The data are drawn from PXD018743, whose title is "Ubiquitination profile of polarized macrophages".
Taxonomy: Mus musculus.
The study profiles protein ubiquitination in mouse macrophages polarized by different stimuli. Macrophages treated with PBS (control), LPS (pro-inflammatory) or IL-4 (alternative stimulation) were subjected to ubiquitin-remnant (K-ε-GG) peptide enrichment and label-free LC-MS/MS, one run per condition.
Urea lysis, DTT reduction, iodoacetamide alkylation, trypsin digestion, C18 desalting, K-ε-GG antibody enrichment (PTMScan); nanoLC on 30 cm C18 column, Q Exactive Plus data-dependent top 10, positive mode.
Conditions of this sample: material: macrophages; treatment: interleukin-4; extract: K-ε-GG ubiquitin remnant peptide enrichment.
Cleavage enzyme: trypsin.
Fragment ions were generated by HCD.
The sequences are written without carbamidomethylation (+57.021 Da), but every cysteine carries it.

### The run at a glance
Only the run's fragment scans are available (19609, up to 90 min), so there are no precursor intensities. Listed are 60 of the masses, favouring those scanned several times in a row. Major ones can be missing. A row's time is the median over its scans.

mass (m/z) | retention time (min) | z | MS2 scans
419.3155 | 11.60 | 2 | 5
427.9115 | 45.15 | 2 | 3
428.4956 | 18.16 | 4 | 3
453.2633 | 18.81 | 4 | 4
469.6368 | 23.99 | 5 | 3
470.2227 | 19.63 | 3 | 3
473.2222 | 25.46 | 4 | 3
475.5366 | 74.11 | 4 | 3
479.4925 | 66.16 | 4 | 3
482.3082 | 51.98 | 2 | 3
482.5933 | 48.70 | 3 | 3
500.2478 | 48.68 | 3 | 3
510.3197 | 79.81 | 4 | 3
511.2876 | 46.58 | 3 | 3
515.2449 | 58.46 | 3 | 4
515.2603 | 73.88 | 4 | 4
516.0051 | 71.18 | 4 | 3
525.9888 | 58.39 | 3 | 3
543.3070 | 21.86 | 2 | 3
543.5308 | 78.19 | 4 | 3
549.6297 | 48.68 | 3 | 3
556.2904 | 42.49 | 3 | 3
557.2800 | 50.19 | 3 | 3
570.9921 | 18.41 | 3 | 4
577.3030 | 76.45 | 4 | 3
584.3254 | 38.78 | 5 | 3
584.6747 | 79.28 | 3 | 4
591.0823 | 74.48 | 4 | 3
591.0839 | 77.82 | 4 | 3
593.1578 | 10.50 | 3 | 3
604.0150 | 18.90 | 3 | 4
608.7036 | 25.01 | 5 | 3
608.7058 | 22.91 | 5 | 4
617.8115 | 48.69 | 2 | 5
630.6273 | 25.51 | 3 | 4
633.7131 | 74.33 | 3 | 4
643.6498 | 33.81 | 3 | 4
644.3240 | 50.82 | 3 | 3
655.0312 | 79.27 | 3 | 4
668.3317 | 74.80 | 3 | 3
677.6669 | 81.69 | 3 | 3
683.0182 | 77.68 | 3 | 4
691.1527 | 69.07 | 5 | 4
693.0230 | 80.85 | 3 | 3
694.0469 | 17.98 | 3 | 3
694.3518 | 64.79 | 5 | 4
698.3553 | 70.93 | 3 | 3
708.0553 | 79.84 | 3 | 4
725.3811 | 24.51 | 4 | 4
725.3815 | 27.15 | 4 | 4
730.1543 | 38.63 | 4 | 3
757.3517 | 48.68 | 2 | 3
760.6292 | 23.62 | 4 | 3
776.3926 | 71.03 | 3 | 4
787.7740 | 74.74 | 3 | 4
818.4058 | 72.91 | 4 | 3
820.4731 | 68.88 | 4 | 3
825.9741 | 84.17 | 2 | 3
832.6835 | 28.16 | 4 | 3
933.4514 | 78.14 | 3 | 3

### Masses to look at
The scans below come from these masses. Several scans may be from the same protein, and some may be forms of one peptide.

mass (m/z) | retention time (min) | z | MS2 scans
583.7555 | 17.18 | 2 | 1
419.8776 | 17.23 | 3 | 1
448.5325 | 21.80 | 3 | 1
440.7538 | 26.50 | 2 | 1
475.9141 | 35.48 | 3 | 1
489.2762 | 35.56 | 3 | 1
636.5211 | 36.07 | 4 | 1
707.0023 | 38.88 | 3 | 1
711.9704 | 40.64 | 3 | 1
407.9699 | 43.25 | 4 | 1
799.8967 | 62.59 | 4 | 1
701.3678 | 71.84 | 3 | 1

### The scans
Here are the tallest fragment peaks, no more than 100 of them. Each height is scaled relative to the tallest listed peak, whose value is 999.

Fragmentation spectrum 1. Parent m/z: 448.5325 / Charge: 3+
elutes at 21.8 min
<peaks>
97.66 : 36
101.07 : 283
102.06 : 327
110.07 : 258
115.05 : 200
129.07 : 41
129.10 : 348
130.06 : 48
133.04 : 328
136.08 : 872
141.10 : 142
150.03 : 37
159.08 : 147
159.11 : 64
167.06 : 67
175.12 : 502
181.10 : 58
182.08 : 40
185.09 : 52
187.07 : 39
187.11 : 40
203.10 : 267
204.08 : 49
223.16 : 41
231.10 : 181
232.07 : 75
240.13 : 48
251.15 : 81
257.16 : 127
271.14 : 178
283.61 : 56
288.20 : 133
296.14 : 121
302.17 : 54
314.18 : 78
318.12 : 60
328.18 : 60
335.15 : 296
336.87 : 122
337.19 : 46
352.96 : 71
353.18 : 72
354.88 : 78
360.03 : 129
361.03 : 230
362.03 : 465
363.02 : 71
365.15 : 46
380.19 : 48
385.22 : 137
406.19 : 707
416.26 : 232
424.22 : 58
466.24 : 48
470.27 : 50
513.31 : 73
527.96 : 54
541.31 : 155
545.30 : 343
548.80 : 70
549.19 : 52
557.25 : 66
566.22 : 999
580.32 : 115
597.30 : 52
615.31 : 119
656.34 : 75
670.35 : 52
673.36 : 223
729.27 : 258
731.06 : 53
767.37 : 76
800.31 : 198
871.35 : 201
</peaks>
Potential peptides:
1. TEK(+114.04)AAYCACR - 0.99
Peak labels: {"y4": 566.22, "imm(Y)": 136.08, "y3": 406.19, "y1": 175.12, "imm(C(cam))": 133.04, "imm(E)": 102.06, "y2": 335.15, "a2": 203.10, "y5": 729.27, "y7": 871.35, "y6": 800.31, "b2": 231.10, "K(+114.04)AA internal": 385.22, "b5": 615.31, "K(+114.04)A internal": 314.18, "CA internal": 232.07, "y8++": 557.25, "y2-NH3": 318.12, "y4++": 283.61, "b5-H2O": 597.30, "y4-NH3": 549.19, "CA-CO internal": 204.08, "y5++": 365.15}

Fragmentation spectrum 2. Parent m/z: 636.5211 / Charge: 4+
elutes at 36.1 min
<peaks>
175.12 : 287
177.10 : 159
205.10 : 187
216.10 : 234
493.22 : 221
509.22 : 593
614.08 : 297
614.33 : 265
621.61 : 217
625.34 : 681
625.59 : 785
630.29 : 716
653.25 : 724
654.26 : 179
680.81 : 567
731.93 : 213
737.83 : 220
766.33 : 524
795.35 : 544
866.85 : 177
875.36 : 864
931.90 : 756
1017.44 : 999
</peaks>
Potential peptides:
1. FGTCSQLCN(+0.98)NTK(+114.04)GGHLCSCAR - 0.80
2. FGTCSQLCNN(+0.98)TK(+114.04)GGHLCSCAR - 0.10
Peak labels (best match): {"y9": 1017.44, "y14++": 875.36, "y15++": 931.90, "y5": 653.25, "y10++": 630.29, "y9++": 509.22, "y11++": 680.81, "y13++": 795.35, "y6": 766.33, "y1": 175.12, "SQ internal": 216.10, "y4": 493.22, "y12++": 737.83, "y15+++": 621.61, "b2": 205.10, "y14-NH3++": 866.85, "a2": 177.10}

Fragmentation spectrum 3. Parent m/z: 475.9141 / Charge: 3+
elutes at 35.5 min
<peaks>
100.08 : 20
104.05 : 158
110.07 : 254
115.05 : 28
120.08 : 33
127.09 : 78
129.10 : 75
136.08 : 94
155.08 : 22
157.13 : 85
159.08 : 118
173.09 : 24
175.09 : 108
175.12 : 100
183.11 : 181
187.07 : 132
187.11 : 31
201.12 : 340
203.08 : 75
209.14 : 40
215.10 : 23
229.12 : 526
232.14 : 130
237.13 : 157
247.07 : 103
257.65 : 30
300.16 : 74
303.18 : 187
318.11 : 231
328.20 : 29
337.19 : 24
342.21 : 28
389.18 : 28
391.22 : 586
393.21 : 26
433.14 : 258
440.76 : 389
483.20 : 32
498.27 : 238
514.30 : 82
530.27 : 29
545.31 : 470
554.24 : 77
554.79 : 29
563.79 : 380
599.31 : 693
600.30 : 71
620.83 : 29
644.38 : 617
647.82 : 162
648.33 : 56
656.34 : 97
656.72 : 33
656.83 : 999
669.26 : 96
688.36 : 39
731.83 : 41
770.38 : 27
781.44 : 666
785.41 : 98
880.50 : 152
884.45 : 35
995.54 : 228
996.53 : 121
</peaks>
Potential peptides:
1. IDAMDVHVK(+114.04)AGR - 0.99
Peak labels: {"y11++": 656.83, "y10++": 599.31, "y6": 781.44, "y5": 644.38, "y6++": 391.22, "b2": 229.12, "y4": 545.31, "y7++": 440.76, "y9++": 563.79, "a2": 201.12, "DAMD internal": 433.14, "imm(H)": 110.07, "y8++": 498.27, "DAM internal": 318.11, "y8": 995.54, "y3": 303.18, "y11-H2O++": 647.82, "imm(M)": 104.05, "VH internal": 237.13, "y7": 880.50, "DA internal": 187.07, "y2": 232.14, "DA-CO internal": 159.08, "AM-CO internal": 175.09, "MD internal": 247.07, "y1": 175.12, "AM internal": 203.08, "b3": 300.16, "VH-CO internal": 209.14, "MDVH internal": 483.20, "DV-CO internal": 187.11, "y9-H2O++": 554.79, "VK(+114.04) internal": 342.21, "DV internal": 215.10}

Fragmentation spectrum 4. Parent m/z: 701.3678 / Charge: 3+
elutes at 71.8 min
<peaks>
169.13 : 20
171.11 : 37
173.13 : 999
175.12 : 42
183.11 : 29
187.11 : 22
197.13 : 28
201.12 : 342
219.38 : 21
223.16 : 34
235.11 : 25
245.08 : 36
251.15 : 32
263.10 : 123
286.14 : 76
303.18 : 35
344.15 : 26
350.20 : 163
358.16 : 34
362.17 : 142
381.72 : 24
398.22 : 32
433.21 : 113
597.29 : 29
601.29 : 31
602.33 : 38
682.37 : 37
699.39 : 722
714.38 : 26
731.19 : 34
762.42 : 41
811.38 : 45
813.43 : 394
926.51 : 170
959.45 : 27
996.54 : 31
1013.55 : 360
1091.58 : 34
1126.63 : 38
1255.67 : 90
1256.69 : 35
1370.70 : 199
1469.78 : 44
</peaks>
Potential peptides:
1. TVFDVAVDELSLNPGK(+114.04)QR - 0.99
Peak labels: {"a2": 173.13, "y5": 699.39, "y6": 813.43, "y8": 1013.55, "b2": 201.12, "y11": 1370.70, "y7": 926.51, "y5++": 350.20, "VFD internal": 362.17, "FD internal": 263.10, "FDVA internal": 433.21, "y10": 1255.67, "DVA internal": 286.14, "y12": 1469.78, "y1": 175.12, "y9": 1126.63, "y4": 602.33, "VA internal": 171.11, "DE internal": 245.08, "y2": 303.18, "b2-H2O": 183.11, "b7-H2O": 714.38, "FD-CO internal": 235.11}

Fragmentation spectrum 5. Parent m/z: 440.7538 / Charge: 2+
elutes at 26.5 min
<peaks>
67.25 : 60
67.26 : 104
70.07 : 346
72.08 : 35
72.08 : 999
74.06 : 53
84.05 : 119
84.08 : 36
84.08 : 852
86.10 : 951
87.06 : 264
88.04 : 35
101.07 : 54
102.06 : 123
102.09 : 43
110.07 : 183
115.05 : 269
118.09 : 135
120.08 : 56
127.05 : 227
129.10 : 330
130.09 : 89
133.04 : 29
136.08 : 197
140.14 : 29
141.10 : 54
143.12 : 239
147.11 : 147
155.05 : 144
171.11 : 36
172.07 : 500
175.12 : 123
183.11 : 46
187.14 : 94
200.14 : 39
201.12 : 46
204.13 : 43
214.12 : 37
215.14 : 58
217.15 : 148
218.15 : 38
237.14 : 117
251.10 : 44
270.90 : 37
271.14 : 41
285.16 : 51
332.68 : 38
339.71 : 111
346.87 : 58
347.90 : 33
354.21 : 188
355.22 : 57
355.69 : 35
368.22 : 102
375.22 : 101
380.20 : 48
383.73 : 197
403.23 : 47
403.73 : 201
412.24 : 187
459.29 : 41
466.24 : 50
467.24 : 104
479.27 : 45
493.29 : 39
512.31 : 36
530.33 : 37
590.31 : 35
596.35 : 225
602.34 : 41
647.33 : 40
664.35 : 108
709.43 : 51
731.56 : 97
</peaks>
Potential peptides:
1. GNLK(+114.04)HVV - 0.99
Peak labels: {"imm(V)": 72.08, "imm(L/I)": 86.10, "b2": 172.07, "imm(N)": 87.06, "y4": 596.35, "y6-NH3++": 403.73, "y3": 354.21, "y6++": 412.24, "imm(H)": 110.07, "y2": 217.15, "b2-NH3": 155.05, "y1": 118.09, "HV internal": 237.14, "b5": 664.35, "y5++": 355.22, "b3": 285.16, "y5": 709.43, "K(+114.04)H internal": 380.20, "K(+114.04)HV internal": 479.27, "b5-NH3": 647.33, "LK(+114.04)H internal": 493.29, "b5++": 332.68}

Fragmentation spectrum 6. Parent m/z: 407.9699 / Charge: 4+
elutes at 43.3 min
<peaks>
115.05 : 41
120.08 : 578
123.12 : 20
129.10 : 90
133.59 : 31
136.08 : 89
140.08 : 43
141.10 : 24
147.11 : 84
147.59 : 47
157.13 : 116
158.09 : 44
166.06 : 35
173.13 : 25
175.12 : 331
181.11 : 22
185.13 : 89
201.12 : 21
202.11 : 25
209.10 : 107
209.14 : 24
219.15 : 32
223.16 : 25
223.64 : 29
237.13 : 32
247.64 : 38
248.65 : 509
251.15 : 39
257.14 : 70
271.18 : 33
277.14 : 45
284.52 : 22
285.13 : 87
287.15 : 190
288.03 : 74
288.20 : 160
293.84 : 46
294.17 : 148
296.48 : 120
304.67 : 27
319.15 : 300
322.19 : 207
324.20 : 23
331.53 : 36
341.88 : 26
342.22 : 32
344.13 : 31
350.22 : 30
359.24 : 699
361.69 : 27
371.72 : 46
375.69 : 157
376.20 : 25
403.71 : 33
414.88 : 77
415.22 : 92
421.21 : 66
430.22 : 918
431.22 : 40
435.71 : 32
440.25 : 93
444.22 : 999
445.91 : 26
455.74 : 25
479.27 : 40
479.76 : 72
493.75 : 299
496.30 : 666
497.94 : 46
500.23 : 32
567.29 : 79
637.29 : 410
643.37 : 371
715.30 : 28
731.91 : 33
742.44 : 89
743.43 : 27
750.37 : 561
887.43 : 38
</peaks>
Potential peptides:
1. HRPMDLHVFHALR - 0.99
Peak labels: {"b7++": 444.22, "y3": 359.24, "y4": 496.30, "imm(F)": 120.08, "b6": 750.37, "y4++": 248.65, "b5": 637.29, "y5": 643.37, "y1": 175.12, "b5++": 319.15, "b8++": 493.75, "y5++": 322.19, "y2": 288.20, "b6++": 375.69, "b2": 294.17, "b7+++": 296.48, "AL-CO internal": 157.13, "HA internal": 209.10, "y7++": 440.25, "AL internal": 185.13, "y6": 742.44, "FH internal": 285.13, "b9++": 567.29, "FH-CO internal": 257.14, "b2++": 147.59, "y12+++": 497.94, "y7+++": 293.84, "y6++": 371.72, "b2-NH3": 277.14, "y1-NH3": 158.09, "y4-NH3": 479.27, "LH internal": 251.15, "b7": 887.43, "y8+++": 331.53, "y2-NH3": 271.18, "parent-NH3++++": 403.71, "HV internal": 237.13, "y3-NH3": 342.22, "b7-NH3++": 435.71, "RPMD internal": 500.23, "PMD internal": 344.13, "LHV internal": 350.22, "y11+++": 445.91, "LH-CO internal": 223.16, "HV-CO internal": 209.14, "HA-CO internal": 181.11}

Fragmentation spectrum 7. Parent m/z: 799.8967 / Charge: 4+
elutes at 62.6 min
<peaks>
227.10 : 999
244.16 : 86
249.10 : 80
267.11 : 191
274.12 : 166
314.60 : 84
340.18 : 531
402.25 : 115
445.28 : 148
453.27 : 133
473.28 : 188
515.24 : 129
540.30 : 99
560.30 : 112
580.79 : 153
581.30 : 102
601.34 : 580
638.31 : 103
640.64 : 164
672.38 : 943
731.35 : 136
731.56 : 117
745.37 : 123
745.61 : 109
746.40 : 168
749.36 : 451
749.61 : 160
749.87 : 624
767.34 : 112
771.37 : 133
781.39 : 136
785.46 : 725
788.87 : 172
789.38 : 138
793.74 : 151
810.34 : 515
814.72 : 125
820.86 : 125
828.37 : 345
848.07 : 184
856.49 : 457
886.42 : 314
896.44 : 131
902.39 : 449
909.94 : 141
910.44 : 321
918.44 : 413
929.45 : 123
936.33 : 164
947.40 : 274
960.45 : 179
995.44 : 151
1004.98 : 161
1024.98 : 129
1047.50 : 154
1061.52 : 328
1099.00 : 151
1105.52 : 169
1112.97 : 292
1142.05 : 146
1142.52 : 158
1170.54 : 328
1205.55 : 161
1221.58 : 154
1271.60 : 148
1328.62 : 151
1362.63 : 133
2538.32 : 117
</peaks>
Potential peptides:
1. LSPELLTTGSFETK(+114.04)DVSDIEDDKDGIQK as its M+2 isotope - 0.99
Peak labels: {"PEL internal": 340.18, "y26++++": 749.36, "y8": 918.44, "y20++": 1170.54, "y15++ 13C": 910.44, "y22+++": 848.07, "y16++": 960.45, "y14++": 788.87, "y16+++": 640.64, "y26++++ 13C": 749.61, "y9": 1047.50, "y10++": 580.79, "y4": 445.28, "y22++": 1271.60, "y19++": 1142.05, "y15++": 909.94, "y13++": 731.35, "y12": 1362.63, "PELL internal": 453.27, "y9-H2O++": 515.24, "y17++": 1024.98, "y5": 560.30, "y11++": 638.31, "b5": 540.30}

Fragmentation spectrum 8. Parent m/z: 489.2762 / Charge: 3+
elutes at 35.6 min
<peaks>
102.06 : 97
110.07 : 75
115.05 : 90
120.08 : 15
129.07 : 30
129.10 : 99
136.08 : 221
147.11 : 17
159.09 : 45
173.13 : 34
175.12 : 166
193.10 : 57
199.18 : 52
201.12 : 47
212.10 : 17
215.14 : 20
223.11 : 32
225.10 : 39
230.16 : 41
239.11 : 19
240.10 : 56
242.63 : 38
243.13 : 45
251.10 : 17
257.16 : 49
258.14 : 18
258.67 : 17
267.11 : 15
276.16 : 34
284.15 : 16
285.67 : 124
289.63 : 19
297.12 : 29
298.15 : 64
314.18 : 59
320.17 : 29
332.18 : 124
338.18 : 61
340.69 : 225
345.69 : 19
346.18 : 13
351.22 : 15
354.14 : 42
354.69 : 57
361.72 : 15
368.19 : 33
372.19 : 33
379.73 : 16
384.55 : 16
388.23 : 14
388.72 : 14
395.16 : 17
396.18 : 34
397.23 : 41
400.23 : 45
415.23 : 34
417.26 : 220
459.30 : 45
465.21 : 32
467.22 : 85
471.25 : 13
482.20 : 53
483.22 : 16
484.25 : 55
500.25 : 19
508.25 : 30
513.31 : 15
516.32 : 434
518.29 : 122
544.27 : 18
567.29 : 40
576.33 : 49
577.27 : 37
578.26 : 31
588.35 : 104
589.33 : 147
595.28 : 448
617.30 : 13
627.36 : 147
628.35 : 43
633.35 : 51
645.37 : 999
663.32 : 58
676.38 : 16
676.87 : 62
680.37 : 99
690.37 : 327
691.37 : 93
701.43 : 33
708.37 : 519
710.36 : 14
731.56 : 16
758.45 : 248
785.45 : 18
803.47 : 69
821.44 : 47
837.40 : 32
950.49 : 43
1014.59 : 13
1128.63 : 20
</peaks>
Potential peptides:
1. LSHEQLLEVK(+114.04)R - 0.99
Peak labels: {"y4": 645.37, "b6": 708.37, "b5": 595.28, "y3": 516.32, "y5": 758.45, "y2": 417.26, "y1": 175.12, "y4-H2O": 627.36, "a6": 680.37, "imm(E)": 102.06, "b4": 467.22, "imm(H)": 110.07, "b5++": 298.15, "y10++": 676.87, "b3": 338.18, "y4-H2O++": 314.18, "b6++": 354.69, "SHEQ internal": 482.20, "y9++": 633.35, "b2": 201.12, "LE internal": 243.13, "y2-NH3": 400.23, "b8": 950.49, "SHE internal": 354.14, "a5": 567.29, "SH internal": 225.10, "b5-H2O": 577.27, "a2": 173.13, "b5-NH3": 578.26, "HEQL internal": 508.25, "b3-H2O": 320.17, "LE-CO internal": 215.14, "y8": 1128.63, "b5-NH3++": 289.63, "HE-CO internal": 239.11, "y3++": 258.67, "y5++": 379.73, "HE internal": 267.11, "b6-NH3++": 346.18, "EVK(+114.04) internal": 471.25}

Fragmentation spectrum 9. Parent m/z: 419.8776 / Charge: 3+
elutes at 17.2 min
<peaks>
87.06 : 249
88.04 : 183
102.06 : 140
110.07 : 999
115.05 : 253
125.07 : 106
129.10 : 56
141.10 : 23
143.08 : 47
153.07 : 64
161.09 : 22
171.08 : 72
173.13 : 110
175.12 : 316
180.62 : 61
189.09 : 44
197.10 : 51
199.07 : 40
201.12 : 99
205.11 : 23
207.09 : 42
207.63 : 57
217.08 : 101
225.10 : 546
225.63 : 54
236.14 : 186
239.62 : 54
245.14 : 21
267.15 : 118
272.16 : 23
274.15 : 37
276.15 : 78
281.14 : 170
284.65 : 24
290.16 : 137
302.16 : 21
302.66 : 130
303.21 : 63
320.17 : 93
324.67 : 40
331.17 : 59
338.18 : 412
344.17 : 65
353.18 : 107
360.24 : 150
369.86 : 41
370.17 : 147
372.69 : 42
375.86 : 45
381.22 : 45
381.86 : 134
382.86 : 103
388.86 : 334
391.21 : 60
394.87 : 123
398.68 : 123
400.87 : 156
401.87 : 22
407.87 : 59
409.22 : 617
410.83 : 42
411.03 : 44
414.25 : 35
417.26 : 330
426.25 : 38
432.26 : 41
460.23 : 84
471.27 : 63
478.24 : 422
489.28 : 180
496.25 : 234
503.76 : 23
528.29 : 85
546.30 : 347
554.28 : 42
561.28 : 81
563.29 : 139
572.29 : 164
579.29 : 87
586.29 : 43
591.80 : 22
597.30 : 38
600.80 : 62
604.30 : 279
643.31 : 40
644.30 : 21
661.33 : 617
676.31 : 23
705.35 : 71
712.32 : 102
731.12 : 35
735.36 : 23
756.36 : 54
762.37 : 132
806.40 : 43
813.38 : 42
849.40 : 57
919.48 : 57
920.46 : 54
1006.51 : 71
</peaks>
Potential peptides:
1. HSLASTDEK(+114.04)R - 0.99
Peak labels: {"imm(H)": 110.07, "b4": 409.22, "y4": 661.33, "b2": 225.10, "b5-H2O": 478.24, "b3": 338.18, "y3": 546.30, "y2": 417.26, "y1": 175.12, "b5": 496.25, "imm(D)": 88.04, "imm(E)": 102.06, "y5": 762.37, "SL-CO internal": 173.13, "b7": 712.32, "TD internal": 217.08, "SL internal": 201.12, "b3-H2O": 320.17, "b6-H2O": 579.29, "y3-H2O": 528.29, "ST-H2O internal": 171.08, "b4-H2O": 391.21, "y4++": 331.17, "y6": 849.40, "b5-H2O++": 239.62, "a2": 197.10, "a4": 381.22, "ST internal": 189.09, "b2-H2O": 207.09, "y5-H2O++": 372.69, "TD-H2O internal": 199.07, "y4-H2O": 643.31, "b6": 597.30, "b4++": 205.11, "SLA internal": 272.16, "ST-CO internal": 161.09, "y4-NH3": 644.30}

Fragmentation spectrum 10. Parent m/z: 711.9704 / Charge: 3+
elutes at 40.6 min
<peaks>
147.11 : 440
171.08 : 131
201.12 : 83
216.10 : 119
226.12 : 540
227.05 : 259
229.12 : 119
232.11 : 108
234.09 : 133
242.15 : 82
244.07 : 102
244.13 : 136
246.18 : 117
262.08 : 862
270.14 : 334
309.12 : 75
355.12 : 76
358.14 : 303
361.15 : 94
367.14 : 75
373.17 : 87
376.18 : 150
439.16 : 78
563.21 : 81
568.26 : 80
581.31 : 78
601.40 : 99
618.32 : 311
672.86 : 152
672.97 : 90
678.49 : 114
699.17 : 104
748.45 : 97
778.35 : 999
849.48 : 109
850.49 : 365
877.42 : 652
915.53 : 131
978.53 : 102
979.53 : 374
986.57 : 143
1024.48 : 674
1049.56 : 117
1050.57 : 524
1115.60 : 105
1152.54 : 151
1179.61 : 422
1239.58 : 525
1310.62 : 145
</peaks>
Potential peptides:
1. TCVSN(+0.98)CTASQFVCK(+114.04)NDK - 0.90
Peak labels: {"y5": 778.35, "b2": 262.08, "y7": 1024.48, "y6": 877.42, "y9": 1239.58, "y1": 147.11, "y4": 618.32, "y8": 1152.54, "y3": 376.18, "y10": 1310.62, "y2-H2O": 244.13, "a2": 234.09, "SQ internal": 216.10, "b2-H2O": 244.07, "b3": 361.15, "b5": 563.21, "y8-NH3++": 568.26}

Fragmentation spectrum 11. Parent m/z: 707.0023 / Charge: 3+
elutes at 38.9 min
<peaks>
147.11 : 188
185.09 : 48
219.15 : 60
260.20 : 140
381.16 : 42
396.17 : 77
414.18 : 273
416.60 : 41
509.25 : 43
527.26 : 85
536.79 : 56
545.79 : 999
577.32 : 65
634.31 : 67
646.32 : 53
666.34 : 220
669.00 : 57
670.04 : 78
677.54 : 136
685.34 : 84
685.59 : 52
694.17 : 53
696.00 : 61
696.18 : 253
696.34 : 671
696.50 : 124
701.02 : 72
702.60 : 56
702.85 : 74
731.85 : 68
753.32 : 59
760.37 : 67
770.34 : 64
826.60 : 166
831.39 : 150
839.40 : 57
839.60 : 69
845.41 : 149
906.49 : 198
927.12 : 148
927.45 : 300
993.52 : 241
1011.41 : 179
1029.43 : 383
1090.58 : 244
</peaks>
Potential peptides:
1. EFHLNESGDPSSK(+114.04)STEIK - 0.99
Peak labels: {"y9++": 545.79, "b9": 1029.43, "b3": 414.18, "y9": 1090.58, "y8": 993.52, "y7": 906.49, "y1": 147.11, "b9-H2O": 1011.41, "y2": 260.20, "b4": 527.26, "b3-H2O": 396.17, "y5": 577.32, "b6": 770.34, "b6-NH3": 753.32, "y9-H2O++": 536.79, "PS internal": 185.09, "b4-H2O": 509.25}

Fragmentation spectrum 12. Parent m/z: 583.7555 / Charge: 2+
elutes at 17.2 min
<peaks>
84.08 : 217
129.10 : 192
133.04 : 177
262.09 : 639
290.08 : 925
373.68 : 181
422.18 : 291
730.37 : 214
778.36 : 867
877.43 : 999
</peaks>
Potential peptides:
1. CEVNK(+114.04)CSR - 0.90
Peak labels: {"y6": 877.43, "b2": 290.08, "y5": 778.36, "a2": 262.09, "y3": 422.18, "a1": 133.04}

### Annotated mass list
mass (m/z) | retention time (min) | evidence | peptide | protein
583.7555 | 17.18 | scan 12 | CEVNK(+114.04)CSR | Lrp1
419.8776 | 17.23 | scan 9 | HSLASTDEK(+114.04)R | Lrp1
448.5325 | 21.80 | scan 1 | TEK(+114.04)AAYCACR | Lrp1
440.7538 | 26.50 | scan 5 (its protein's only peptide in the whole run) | GNLK(+114.04)HVV | Hdac8 (rests on one peptide)
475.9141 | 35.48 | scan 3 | IDAMDVHVK(+114.04)AGR | Lrp1
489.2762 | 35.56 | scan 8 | LSHEQLLEVK(+114.04)R | Hk2
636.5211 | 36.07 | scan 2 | FGTCSQLCN(+0.98)NTK(+114.04)GGHLCSCAR (uncertain) | Lrp1
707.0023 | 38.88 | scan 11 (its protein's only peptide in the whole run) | EFHLNESGDPSSK(+114.04)STEIK | Set (rests on one peptide)
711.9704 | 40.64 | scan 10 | TCVSN(+0.98)CTASQFVCK(+114.04)NDK | Lrp1
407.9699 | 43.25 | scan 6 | HRPMDLHVFHALR | Lrp1
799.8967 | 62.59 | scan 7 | LSPELLTTGSFETK(+114.04)DVSDIEDDKDGIQK as its M+2 isotope | Hk2
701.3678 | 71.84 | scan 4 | TVFDVAVDELSLNPGK(+114.04)QR | Hk2

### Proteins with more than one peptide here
- Scans 1, 2, 3, 6, 9, 10 and 12: 7 peptides of Prolow-density lipoprotein receptor-related protein 1 (Lrp1, Q91ZX7). These scans cover residues 3274-3286, 3330-3346, 3802-3811, 3832-3852, 3903-3914, 4340-4347 and 4520-4529 of its 4545 residues.
- Scans 4, 7 and 8: 3 peptides of Hexokinase-2 (Hk2, O08528). These scans cover residues 324-351, 479-489 and 723-740 of its 917 residues.